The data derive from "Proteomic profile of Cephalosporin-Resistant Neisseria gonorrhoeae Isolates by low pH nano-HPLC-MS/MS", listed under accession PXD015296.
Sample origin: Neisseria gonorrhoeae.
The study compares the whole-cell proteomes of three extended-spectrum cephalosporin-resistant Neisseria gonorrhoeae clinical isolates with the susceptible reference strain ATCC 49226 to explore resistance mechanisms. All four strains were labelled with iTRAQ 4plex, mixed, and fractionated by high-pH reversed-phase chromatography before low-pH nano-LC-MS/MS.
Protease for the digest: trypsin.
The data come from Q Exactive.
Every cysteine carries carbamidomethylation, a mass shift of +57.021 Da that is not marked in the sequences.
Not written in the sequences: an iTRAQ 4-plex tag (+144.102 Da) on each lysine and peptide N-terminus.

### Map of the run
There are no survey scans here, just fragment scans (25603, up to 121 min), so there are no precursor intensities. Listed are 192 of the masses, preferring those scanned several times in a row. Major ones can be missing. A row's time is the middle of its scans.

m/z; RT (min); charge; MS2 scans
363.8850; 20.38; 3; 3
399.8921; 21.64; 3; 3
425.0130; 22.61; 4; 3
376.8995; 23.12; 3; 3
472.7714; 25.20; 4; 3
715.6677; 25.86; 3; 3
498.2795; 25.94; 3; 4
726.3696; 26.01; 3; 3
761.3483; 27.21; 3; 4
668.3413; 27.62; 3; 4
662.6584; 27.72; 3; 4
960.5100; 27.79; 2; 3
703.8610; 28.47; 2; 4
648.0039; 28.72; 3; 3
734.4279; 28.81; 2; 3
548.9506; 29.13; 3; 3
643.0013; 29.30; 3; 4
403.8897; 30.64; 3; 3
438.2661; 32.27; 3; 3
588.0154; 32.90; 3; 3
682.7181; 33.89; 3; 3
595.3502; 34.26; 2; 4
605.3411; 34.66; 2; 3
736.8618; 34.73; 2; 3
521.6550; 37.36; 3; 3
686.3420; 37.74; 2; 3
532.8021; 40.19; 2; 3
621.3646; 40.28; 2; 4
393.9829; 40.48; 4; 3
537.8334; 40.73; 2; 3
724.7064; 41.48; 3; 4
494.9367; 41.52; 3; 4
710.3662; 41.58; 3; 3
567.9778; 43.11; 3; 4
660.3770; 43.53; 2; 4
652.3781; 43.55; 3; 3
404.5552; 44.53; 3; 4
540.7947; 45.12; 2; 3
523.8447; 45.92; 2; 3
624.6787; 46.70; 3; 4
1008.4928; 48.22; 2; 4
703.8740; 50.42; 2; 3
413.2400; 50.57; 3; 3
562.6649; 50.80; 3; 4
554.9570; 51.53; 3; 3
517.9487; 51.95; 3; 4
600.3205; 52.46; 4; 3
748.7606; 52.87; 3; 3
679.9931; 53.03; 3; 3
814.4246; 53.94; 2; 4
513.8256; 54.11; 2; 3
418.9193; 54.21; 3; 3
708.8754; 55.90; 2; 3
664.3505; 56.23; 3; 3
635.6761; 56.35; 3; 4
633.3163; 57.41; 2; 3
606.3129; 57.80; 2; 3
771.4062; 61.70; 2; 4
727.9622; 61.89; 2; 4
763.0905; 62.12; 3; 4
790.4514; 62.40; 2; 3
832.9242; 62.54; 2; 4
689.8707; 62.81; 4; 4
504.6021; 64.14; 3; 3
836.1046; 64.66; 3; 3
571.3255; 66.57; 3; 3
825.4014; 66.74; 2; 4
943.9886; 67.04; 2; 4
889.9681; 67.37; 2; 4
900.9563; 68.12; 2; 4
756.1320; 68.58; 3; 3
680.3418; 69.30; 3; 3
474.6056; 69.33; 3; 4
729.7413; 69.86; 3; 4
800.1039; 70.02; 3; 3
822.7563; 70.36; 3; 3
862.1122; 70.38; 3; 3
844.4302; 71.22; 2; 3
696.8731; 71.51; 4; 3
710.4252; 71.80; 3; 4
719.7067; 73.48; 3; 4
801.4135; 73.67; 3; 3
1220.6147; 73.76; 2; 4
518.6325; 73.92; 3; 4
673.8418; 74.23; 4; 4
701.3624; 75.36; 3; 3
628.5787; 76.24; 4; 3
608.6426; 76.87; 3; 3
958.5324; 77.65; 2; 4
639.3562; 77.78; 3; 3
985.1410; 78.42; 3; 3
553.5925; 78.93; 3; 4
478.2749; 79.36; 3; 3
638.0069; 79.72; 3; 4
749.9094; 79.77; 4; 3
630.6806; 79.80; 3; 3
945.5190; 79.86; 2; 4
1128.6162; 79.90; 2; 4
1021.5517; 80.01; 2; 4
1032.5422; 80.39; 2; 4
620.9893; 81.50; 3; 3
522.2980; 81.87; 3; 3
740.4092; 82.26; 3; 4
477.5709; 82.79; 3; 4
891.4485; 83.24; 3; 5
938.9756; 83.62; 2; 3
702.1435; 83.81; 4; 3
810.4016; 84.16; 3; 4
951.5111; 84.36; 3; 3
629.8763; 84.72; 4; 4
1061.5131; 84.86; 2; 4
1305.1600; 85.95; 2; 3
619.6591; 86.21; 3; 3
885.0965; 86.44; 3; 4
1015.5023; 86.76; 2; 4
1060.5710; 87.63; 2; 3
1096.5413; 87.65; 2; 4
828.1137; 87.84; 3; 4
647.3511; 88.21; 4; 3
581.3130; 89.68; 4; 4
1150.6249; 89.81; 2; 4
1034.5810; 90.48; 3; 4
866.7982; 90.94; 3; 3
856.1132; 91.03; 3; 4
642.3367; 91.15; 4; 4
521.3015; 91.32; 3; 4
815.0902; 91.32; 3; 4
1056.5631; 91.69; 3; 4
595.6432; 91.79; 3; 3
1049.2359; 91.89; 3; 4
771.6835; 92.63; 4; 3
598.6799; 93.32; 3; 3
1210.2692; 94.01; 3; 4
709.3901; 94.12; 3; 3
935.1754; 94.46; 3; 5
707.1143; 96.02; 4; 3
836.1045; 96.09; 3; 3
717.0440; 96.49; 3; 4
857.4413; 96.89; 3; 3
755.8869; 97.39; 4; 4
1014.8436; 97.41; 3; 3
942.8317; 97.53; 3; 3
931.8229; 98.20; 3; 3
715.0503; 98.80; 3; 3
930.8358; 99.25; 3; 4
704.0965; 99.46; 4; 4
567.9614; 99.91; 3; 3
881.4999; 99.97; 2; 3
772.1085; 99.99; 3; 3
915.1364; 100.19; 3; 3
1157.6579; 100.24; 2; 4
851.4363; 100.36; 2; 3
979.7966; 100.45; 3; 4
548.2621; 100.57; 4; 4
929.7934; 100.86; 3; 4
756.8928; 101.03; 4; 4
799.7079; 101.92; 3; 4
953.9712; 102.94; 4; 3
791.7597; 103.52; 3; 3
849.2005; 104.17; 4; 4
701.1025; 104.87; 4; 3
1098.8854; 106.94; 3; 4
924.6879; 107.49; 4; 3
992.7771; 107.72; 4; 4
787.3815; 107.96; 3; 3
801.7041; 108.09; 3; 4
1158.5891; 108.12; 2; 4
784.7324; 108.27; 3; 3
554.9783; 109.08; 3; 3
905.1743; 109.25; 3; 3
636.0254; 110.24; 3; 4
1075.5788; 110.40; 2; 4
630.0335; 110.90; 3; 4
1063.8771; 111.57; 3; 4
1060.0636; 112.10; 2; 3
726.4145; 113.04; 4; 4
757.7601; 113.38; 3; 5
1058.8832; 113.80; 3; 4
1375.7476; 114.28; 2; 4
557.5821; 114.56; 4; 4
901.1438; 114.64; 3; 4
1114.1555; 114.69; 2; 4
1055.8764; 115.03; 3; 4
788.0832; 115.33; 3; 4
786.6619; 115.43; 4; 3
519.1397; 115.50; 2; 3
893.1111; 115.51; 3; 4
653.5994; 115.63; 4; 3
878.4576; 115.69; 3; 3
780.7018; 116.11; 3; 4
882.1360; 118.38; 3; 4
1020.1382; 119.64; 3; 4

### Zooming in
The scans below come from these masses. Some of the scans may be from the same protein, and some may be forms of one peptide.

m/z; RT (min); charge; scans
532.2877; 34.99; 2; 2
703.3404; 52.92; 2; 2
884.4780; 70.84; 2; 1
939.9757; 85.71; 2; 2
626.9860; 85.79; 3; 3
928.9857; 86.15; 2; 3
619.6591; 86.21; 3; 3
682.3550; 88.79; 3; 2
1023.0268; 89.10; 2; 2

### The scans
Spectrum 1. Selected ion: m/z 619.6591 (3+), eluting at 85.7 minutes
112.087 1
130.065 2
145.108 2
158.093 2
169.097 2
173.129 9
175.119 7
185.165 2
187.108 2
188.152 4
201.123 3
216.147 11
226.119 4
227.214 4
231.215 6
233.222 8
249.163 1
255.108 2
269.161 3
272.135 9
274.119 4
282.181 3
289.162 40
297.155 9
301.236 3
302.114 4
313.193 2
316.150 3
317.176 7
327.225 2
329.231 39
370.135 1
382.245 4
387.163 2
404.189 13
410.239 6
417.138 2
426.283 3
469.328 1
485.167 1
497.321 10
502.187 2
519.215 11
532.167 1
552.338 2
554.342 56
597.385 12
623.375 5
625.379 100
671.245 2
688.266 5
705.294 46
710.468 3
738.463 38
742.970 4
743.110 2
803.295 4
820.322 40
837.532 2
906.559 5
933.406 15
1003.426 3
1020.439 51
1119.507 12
Interpretation: ALPAGALVSLDWDDNR
Confidence: firm
Source protein: Beta sliding clamp (dnaN, A0A1D3GQN8)
Fragment matches: 175.119 is y1, 289.162 is y2, 404.189 is y3, 519.215 is y4, 705.294 is y5, 820.322 is y6, 933.406 is y7, 1020.439 is y8, 1119.507 is y9, 216.147 is b1, 329.231 is b2, 426.283 is b3, 497.321 is b4, 554.342 is b5, 625.379 is b6, 738.463 is b7, 837.532 is b8, 158.093 is y1-NH3, 272.135 is y2-NH3, 387.163 is y3-NH3, 502.187 is y4-NH3, 688.266 is y5-NH3, 803.295 is y6-NH3, 906.559 is b9-H2O, 188.152 is a1, 301.236 is a2, 469.328 is a4, 597.385 is a6, 710.468 is a7, 169.097 is int(PA), 173.129 is int(SL-CO), 187.108 is int(VS), 201.123 is int(SL), 226.119 is int(PAG), 274.119 is int(DW-CO), 282.181 is int(LPA), 297.155 is int(PAGA), 302.114 is int(DW), 316.150 is int(SLD), 410.239 is int(PAGAL), 417.138 is int(DWD), 532.167 is int(DWDD), 112.087 is R-NH3 immonium, 145.108 is tag ion

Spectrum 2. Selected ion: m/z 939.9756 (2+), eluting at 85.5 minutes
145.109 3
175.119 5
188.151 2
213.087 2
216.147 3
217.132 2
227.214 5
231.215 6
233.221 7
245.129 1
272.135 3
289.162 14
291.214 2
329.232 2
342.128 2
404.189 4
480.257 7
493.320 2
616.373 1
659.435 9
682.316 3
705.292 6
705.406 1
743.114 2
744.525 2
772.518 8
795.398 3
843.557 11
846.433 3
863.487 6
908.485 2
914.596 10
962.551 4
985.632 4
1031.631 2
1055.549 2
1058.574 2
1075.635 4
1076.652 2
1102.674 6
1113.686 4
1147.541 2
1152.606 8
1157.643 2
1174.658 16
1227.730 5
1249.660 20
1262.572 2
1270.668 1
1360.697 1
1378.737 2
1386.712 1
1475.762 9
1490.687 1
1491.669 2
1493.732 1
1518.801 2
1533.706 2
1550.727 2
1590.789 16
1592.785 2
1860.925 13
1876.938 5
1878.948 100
Interpretation: ALPAGALVSLDWDDNR and a sodium ion in place of a proton (+21.982 Da), position not fixed by the fragments
Confidence: tentative
Source protein: Beta sliding clamp (dnaN, A0A1D3GQN8), if the peptide is right
Fragment matches: 175.119 is y1, 289.162 is y2, 404.189 is y3, 705.292 is y5, 1550.727 is y14, 216.147 is b1, 329.232 is b2, 1174.658 is b11, 1475.762 is b13, 1590.789 is b14, 272.135 is y2-NH3, 1533.706 is y14-NH3, 188.151 is a1, 1878.948 is precursor, 145.109 is tag ion

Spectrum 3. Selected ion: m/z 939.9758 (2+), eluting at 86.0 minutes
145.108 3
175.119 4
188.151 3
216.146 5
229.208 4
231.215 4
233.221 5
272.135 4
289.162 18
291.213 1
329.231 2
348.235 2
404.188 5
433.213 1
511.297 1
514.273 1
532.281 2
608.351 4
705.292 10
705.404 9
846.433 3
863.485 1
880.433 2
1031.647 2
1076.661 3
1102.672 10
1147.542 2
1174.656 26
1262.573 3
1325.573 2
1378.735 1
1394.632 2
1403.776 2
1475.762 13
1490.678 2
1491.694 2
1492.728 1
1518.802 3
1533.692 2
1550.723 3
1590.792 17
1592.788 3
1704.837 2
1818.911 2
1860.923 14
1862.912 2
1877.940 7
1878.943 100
Interpretation: ALPAGALVSLDWDDNR plus a sodium ion in place of a proton (+21.982 Da), site not determined
Confidence: tentative
Source protein: Beta sliding clamp (dnaN, A0A1D3GQN8), if the peptide is right
Fragment matches: 175.119 is y1, 289.162 is y2, 404.188 is y3, 705.292 is y5, 1550.723 is y14, 216.146 is b1, 329.231 is b2, 1174.656 is b11, 1475.762 is b13, 1590.792 is b14, 1704.837 is b15, 272.135 is y2-NH3, 1533.692 is y14-NH3, 188.151 is a1, 1878.943 is precursor, 145.108 is tag ion

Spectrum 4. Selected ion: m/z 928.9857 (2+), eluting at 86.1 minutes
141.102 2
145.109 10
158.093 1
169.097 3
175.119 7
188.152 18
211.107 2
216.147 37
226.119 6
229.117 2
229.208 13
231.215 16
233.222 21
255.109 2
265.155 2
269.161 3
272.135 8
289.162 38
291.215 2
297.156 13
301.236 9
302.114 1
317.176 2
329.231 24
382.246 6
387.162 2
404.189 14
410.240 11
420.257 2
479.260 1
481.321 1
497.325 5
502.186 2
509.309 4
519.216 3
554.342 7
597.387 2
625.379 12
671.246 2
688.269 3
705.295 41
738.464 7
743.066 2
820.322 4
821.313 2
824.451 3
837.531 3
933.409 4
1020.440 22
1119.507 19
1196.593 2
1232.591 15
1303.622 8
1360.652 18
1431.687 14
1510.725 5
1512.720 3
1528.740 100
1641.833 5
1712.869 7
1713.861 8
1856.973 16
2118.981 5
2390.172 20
The same neutral mass as scan 1, in a different charge state and at about the same time. Recurring here: scan 1's y2, y3, y4, y5, y6, y7, y8 and y9.
Interpretation: ALPAGALVSLDWDDNR
Confidence: firm
Source protein: Beta sliding clamp (dnaN, A0A1D3GQN8)
Fragment matches: 175.119 is y1, 289.162 is y2, 404.189 is y3, 519.216 is y4, 705.295 is y5, 820.322 is y6, 933.409 is y7, 1020.440 is y8, 1119.507 is y9, 1232.591 is y10, 1303.622 is y11, 1360.652 is y12, 1431.687 is y13, 1528.740 is y14, 1641.833 is y15, 216.147 is b1, 329.231 is b2, 497.325 is b4, 554.342 is b5, 625.379 is b6, 738.464 is b7, 837.531 is b8, 158.093 is y1-NH3, 272.135 is y2-NH3, 387.162 is y3-NH3, 502.186 is y4-NH3, 688.269 is y5-NH3, 1510.725 is y14-H2O, 188.152 is a1, 301.236 is a2, 597.387 is a6, 1856.973 is precursor, 141.102 is int(PA-CO), 169.097 is int(PA), 226.119 is int(PAG), 229.117 is int(LD), 297.156 is int(PAGA), 302.114 is int(DW), 410.240 is int(PAGAL), 509.309 is int(PAGALV), 145.109 is tag ion

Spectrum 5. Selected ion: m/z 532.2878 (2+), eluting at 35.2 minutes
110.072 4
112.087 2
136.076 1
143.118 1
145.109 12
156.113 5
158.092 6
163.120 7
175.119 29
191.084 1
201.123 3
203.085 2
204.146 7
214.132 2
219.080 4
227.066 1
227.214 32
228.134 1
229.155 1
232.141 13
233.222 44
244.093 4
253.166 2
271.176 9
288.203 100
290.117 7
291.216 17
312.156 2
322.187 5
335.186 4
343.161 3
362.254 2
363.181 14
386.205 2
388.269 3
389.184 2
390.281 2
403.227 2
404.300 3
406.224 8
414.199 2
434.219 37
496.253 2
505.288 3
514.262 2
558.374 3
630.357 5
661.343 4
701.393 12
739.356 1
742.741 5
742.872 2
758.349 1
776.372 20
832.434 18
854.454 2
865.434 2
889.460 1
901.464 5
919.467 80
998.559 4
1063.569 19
Interpretation: SMAVQDIR
Confidence: firm
Source protein: Beta sliding clamp (dnaN, A0A1D3GQN8)
Fragment matches: 175.119 is y1, 288.203 is y2, 403.227 is y3, 630.357 is y5, 701.393 is y6, 832.434 is y7, 232.141 is b1, 363.181 is b2, 434.219 is b3, 661.343 is b5, 776.372 is b6, 889.460 is b7, 158.092 is y1-NH3, 271.176 is y2-NH3, 386.205 is y3-NH3, 514.262 is y4-NH3, 204.146 is a1, 335.186 is a2, 406.224 is a3, 1063.569 is precursor, 203.085 is int(MA), 228.134 is int(VQ), 244.093 is int(QD), 343.161 is int(VQD), 414.199 is int(AVQD), 112.087 is R-NH3 immonium, 145.109 is tag ion

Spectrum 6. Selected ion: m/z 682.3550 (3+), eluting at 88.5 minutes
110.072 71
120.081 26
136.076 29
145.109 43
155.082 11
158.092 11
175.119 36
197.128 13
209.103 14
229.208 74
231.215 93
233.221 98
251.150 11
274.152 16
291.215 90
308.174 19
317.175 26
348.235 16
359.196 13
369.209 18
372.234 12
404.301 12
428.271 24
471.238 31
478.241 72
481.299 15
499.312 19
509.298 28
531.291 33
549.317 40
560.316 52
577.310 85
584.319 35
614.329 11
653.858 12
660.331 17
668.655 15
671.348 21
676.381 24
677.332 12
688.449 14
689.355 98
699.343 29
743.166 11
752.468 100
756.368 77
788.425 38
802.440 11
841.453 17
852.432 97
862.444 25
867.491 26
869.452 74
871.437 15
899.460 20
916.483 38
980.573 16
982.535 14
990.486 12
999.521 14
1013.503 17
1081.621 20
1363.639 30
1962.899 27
Interpretation: YYLN[Deamidated]GLLM[Oxidation]QVEGSQLR
Confidence: firm
Source protein: Beta sliding clamp (dnaN, A0A1D3GQN8)
Fragment matches: 175.119 is y1, 560.316 is y5, 689.355 is y6, 788.425 is y7, 916.483 is y8, 308.174 is b1, 471.238 is b2, 584.319 is b3, 699.343 is b4, 756.368 is b5, 869.452 is b6, 982.535 is b7, 158.092 is y1-NH3, 671.348 is y6-H2O, 899.460 is y8-NH3, 999.521 is y9-CH4SO, 852.432 is b6-NH3, 841.453 is a6, 136.076 is Y immonium, 145.109 is tag ion

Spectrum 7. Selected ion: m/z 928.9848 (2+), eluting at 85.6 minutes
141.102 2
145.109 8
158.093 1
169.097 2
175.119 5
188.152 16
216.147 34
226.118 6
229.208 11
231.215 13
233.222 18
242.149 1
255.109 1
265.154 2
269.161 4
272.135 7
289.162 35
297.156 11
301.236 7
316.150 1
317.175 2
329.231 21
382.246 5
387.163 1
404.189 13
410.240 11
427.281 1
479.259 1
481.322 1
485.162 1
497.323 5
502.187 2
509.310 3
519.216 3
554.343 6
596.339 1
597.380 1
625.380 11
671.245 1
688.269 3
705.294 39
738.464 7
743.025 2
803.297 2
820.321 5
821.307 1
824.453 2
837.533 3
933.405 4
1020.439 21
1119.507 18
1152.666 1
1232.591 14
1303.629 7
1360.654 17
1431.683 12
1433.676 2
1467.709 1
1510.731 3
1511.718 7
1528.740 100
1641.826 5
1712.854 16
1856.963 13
Same neutral mass as scan 1, at another charge and at about the same time. Recurring here: scan 1's y2, y3, y4, y5, y6, y7, y8 and y9.
Interpretation: ALPAGALVSLDWDDNR
Confidence: firm
Source protein: Beta sliding clamp (dnaN, A0A1D3GQN8)
Fragment matches: 175.119 is y1, 289.162 is y2, 404.189 is y3, 519.216 is y4, 705.294 is y5, 820.321 is y6, 933.405 is y7, 1020.439 is y8, 1119.507 is y9, 1232.591 is y10, 1303.629 is y11, 1360.654 is y12, 1431.683 is y13, 1528.740 is y14, 1641.826 is y15, 216.147 is b1, 329.231 is b2, 497.323 is b4, 554.343 is b5, 625.380 is b6, 738.464 is b7, 837.533 is b8, 1152.666 is b11, 158.093 is y1-NH3, 272.135 is y2-NH3, 387.163 is y3-NH3, 502.187 is y4-NH3, 688.269 is y5-NH3, 803.297 is y6-NH3, 1510.731 is y14-H2O, 1511.718 is y14-NH3, 188.152 is a1, 301.236 is a2, 597.380 is a6, 1856.963 is precursor, 141.102 is int(PA-CO), 169.097 is int(PA), 226.118 is int(PAG), 242.149 is int(GAL), 297.156 is int(PAGA), 316.150 is int(SLD), 410.240 is int(PAGAL), 509.310 is int(PAGALV), 145.109 is tag ion

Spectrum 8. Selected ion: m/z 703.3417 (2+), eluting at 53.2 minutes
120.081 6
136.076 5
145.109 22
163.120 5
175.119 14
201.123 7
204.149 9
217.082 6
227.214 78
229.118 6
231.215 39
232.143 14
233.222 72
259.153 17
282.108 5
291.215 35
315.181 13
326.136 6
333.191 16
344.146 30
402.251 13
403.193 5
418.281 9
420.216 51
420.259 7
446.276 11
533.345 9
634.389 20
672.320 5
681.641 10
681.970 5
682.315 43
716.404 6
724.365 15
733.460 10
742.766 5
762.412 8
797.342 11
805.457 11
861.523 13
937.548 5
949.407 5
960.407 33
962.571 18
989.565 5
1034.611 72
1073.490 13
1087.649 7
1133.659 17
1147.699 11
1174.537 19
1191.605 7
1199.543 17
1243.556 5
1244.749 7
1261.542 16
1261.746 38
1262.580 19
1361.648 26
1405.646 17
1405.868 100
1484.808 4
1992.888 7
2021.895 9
Interpretation: STIYDFDTGSR
Confidence: firm
Source protein: Protein II (NGK_2410, B4RQV2)
Fragment matches: 175.119 is y1, 420.216 is y4, 682.315 is y6, 797.342 is y7, 960.407 is y8, 1073.490 is y9, 1174.537 is y10, 232.143 is b1, 333.191 is b2, 446.276 is b3, 724.365 is b5, 403.193 is y4-NH3, 315.181 is b2-H2O, 204.149 is a1, 418.281 is a3, 120.081 is F immonium, 136.076 is Y immonium, 145.109 is tag ion

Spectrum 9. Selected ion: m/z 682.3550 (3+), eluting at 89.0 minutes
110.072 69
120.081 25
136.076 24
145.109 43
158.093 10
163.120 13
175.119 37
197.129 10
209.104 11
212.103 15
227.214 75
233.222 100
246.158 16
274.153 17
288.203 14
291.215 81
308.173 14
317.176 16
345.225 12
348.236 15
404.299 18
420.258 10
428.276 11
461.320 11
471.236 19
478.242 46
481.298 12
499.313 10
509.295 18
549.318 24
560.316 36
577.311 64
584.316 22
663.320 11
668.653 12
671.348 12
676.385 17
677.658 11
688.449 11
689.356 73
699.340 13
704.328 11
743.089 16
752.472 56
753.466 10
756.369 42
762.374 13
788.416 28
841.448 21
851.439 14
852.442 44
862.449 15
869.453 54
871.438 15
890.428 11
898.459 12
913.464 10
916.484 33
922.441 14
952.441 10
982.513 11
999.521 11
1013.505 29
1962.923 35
The same precursor as scan 6. The peaks in common include that scan's b3, b4, b5, b6, y1, y5, y6 and y8.
Interpretation: YYLN[Deamidated]GLLM[Oxidation]QVEGSQLR
Confidence: firm
Source protein: Beta sliding clamp (dnaN, A0A1D3GQN8)
Fragment matches: 175.119 is y1, 288.203 is y2, 560.316 is y5, 689.356 is y6, 916.484 is y8, 308.173 is b1, 471.236 is b2, 584.316 is b3, 699.340 is b4, 756.369 is b5, 869.453 is b6, 158.093 is y1-NH3, 671.348 is y6-H2O, 999.521 is y9-CH4SO, 851.439 is b6-H2O, 136.076 is Y immonium, 145.109 is tag ion

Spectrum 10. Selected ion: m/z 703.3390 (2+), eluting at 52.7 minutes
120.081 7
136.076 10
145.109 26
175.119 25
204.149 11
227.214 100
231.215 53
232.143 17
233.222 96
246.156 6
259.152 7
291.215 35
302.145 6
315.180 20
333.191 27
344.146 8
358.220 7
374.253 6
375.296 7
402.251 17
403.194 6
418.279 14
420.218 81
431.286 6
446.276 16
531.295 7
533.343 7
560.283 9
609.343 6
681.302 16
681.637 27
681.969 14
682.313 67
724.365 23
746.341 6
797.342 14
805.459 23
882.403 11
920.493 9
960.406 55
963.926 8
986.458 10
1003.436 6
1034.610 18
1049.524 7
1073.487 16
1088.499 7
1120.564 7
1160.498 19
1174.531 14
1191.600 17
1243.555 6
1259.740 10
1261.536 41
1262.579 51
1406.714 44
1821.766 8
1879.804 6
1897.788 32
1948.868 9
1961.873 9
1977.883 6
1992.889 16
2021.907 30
The same precursor as scan 8. The peaks in common include that scan's b5, y1, y4, y6, y7, y8, y9 and y10.
Interpretation: STIYDFDTGSR
Confidence: firm
Source protein: Protein II (NGK_2410, B4RQV2)
Fragment matches: 175.119 is y1, 420.218 is y4, 682.313 is y6, 797.342 is y7, 960.406 is y8, 1073.487 is y9, 1174.531 is y10, 232.143 is b1, 333.191 is b2, 446.276 is b3, 609.343 is b4, 724.365 is b5, 986.458 is b7, 302.145 is y3-NH3, 403.194 is y4-NH3, 315.180 is b2-H2O, 204.149 is a1, 418.279 is a3, 120.081 is F immonium, 136.076 is Y immonium, 145.109 is tag ion

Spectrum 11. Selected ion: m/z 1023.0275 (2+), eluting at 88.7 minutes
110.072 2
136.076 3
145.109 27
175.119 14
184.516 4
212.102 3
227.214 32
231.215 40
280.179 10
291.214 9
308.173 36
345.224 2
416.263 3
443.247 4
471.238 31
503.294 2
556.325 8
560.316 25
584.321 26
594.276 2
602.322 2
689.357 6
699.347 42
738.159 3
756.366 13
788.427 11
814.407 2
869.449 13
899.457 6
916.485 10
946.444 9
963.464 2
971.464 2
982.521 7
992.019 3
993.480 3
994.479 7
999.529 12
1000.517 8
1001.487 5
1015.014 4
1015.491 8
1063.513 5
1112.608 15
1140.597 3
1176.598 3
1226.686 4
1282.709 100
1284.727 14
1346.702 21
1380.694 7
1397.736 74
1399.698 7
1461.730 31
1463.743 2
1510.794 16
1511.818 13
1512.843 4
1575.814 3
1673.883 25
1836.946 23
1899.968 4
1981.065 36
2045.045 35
Same neutral mass as scan 6, in a different charge state and at about the same time. The peaks in common include that scan's b5, b6, b7, y1, y5, y6, y7 and y8.
Interpretation: YYLN[Deamidated]GLLM[Oxidation]QVEGSQLR
Confidence: firm
Source protein: Beta sliding clamp (dnaN, A0A1D3GQN8)
Fragment matches: 175.119 is y1, 416.263 is y3, 503.294 is y4, 560.316 is y5, 689.357 is y6, 788.427 is y7, 916.485 is y8, 1063.513 is y9, 1176.598 is y10, 1346.702 is y12, 1461.730 is y13, 308.173 is b1, 471.238 is b2, 584.321 is b3, 699.347 is b4, 756.366 is b5, 869.449 is b6, 982.521 is b7, 899.457 is y8-NH3, 999.529 is y9-CH4SO, 1112.608 is y10-CH4SO, 1282.709 is y12-CH4SO, 1397.736 is y13-CH4SO, 1673.883 is y15-CH4SO, 280.179 is a1, 443.247 is a2, 556.325 is a3, 2045.045 is precursor, 136.076 is Y immonium, 145.109 is tag ion

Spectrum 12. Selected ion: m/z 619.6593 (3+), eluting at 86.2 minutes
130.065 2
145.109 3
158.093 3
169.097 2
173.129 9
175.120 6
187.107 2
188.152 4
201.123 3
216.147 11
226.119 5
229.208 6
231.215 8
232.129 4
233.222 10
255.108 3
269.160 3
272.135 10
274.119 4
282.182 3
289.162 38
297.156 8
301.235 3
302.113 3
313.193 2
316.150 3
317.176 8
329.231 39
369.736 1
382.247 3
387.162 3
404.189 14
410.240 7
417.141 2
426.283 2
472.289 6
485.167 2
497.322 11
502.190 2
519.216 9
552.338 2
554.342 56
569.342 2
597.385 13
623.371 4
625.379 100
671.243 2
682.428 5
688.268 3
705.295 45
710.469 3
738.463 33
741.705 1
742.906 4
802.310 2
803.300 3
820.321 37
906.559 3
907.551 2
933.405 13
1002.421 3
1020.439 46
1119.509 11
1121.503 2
Same precursor as scan 1. The peaks in common include scan 1's y2, y3, y4, y5, y6, y7, y8 and y9.
Interpretation: ALPAGALVSLDWDDNR
Confidence: firm
Source protein: Beta sliding clamp (dnaN, A0A1D3GQN8)
Fragment matches: 175.120 is y1, 289.162 is y2, 404.189 is y3, 519.216 is y4, 705.295 is y5, 820.321 is y6, 933.405 is y7, 1020.439 is y8, 1119.509 is y9, 216.147 is b1, 329.231 is b2, 426.283 is b3, 497.322 is b4, 554.342 is b5, 625.379 is b6, 738.463 is b7, 158.093 is y1-NH3, 272.135 is y2-NH3, 387.162 is y3-NH3, 502.190 is y4-NH3, 688.268 is y5-NH3, 802.310 is y6-H2O, 803.300 is y6-NH3, 1002.421 is y8-H2O, 906.559 is b9-H2O, 188.152 is a1, 301.235 is a2, 597.385 is a6, 710.469 is a7, 169.097 is int(PA), 173.129 is int(SL-CO), 187.107 is int(VS), 201.123 is int(SL), 226.119 is int(PAG), 274.119 is int(DW-CO), 282.182 is int(LPA), 297.156 is int(PAGA), 302.113 is int(DW), 316.150 is int(SLD), 410.240 is int(PAGAL), 417.141 is int(DWD), 145.109 is tag ion

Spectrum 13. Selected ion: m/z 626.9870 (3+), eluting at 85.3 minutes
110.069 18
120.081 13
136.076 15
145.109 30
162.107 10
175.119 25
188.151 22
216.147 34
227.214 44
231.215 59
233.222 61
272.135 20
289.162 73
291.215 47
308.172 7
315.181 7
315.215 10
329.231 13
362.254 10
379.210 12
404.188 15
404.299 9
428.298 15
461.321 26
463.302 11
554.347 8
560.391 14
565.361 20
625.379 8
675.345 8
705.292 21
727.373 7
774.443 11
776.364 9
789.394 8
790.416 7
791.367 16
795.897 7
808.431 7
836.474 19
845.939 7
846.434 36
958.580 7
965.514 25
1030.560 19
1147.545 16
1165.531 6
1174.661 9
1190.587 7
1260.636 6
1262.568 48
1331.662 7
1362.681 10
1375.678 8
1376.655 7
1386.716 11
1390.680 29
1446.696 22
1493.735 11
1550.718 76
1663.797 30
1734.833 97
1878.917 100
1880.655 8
Compared with scan 4, the neutral mass is about 21.98 Da heavier. Shared peaks include scan 4's b1, b2, b5, b6, y1, y2, y3 and y5. Shifted by that mass: that scan's y14 to 1550.718, y15 to 1663.797.
Interpretation: ALPAGALVSLDWDDNR, carrying a sodium ion in place of a proton (+21.982 Da) at an undetermined site
Confidence: good
Source protein: Beta sliding clamp (dnaN, A0A1D3GQN8)
Fragment matches: 175.119 is y1, 289.162 is y2, 404.188 is y3, 705.292 is y5, 1550.718 is y14, 1663.797 is y15, 216.147 is b1, 329.231 is b2, 554.347 is b5, 625.379 is b6, 1174.661 is b11, 272.135 is y2-NH3, 188.151 is a1, 145.109 is tag ion

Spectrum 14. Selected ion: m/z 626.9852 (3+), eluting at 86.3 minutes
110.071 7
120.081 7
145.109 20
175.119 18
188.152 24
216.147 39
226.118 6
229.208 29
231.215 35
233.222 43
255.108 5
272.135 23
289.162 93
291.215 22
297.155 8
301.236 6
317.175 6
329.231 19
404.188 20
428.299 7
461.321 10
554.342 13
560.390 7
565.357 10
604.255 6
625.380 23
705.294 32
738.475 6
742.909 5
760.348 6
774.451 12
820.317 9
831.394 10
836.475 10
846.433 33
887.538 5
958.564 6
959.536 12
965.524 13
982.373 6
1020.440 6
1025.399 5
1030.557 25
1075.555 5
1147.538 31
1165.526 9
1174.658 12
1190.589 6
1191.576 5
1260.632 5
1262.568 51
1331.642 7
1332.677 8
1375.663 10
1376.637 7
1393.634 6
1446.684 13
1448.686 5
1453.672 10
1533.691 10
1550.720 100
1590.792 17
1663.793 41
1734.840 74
Interpretation: unidentified

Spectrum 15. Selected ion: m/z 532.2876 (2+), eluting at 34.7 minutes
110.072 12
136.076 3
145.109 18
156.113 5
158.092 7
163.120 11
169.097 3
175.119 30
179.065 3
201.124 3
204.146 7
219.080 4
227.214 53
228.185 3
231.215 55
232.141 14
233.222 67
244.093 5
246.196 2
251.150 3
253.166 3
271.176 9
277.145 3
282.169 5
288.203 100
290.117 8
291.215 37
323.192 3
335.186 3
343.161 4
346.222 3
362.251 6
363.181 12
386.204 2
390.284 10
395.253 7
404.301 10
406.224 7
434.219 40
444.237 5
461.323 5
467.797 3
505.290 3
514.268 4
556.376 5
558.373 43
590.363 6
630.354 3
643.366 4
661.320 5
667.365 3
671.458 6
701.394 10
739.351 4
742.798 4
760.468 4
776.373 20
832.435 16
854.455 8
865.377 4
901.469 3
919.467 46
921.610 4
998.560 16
The same precursor as scan 5. Shared peaks include that scan's b2, b3, b6, y1, y2, y5, y6 and y7.
Interpretation: SMAVQDIR
Confidence: good
Source protein: Beta sliding clamp (dnaN, A0A1D3GQN8)
Fragment matches: 175.119 is y1, 288.203 is y2, 630.354 is y5, 701.394 is y6, 832.435 is y7, 232.141 is b1, 363.181 is b2, 434.219 is b3, 776.373 is b6, 158.092 is y1-NH3, 271.176 is y2-NH3, 386.204 is y3-NH3, 204.146 is a1, 335.186 is a2, 406.224 is a3, 343.161 is int(VQD), 145.109 is tag ion

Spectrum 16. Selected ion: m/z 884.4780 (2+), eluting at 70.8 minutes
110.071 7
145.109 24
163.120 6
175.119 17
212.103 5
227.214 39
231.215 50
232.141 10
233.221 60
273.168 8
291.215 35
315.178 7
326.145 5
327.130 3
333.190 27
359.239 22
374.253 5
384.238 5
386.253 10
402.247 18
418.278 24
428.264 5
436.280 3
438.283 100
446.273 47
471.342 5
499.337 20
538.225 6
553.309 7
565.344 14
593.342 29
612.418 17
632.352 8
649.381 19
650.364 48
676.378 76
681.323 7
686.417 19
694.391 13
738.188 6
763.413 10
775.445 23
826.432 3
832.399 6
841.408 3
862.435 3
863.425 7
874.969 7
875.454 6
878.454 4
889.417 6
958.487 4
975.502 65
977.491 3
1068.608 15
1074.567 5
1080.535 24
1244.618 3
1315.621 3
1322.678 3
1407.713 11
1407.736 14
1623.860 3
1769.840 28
Interpretation: STLFTVPNNPN[Deamidated]FK
Confidence: firm
Source protein: Beta sliding clamp (dnaN, A0A1D3GQN8)
Fragment matches: 291.215 is y1, 438.283 is y2, 553.309 is y3, 650.364 is y4, 878.454 is y6, 975.502 is y7, 1074.567 is y8, 1322.678 is y10, 232.141 is b1, 333.190 is b2, 446.273 is b3, 593.342 is b4, 694.391 is b5, 632.352 is y4-H2O, 315.178 is b2-H2O, 428.264 is b3-H2O, 676.378 is b5-H2O, 775.445 is b6-H2O, 418.278 is a3, 565.344 is a4, 212.103 is int(PN), 326.145 is int(PNN), 327.130 is int(NPN[Deamidated]), 538.225 is int(PNNPN[Deamidated]), 145.109 is tag ion

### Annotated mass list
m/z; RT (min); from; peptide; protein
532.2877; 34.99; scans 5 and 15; SMAVQDIR; dnaN
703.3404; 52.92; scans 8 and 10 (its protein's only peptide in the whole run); STIYDFDTGSR; Protein II (B4RQV2) (rests on one peptide)
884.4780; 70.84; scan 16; STLFTVPNNPN[Deamidated]FK; dnaN
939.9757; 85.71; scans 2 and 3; ALPAGALVSLDWDDNR with a sodium ion in place of a proton (+21.982 Da); the site is not settled (only a guess); dnaN, if the peptide is right
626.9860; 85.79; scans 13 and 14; ALPAGALVSLDWDDNR plus a sodium ion in place of a proton (+21.982 Da), site not determined; dnaN
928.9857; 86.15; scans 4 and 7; ALPAGALVSLDWDDNR; dnaN
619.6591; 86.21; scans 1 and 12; ALPAGALVSLDWDDNR; dnaN
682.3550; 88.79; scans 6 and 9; YYLN[Deamidated]GLLM[Oxidation]QVEGSQLR; dnaN
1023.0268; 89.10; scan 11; YYLN[Deamidated]GLLM[Oxidation]QVEGSQLR; dnaN

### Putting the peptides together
- Scans 1, 4, 5, 6, 7, 9, 11, 12, 13, 15 and 16: 4 peptides of Beta sliding clamp (dnaN, A0A1D3GQN8). These scans cover residues 81-96, 146-169 and 347-359 of its 367 residues. Scans 2 and 3 may belong here too.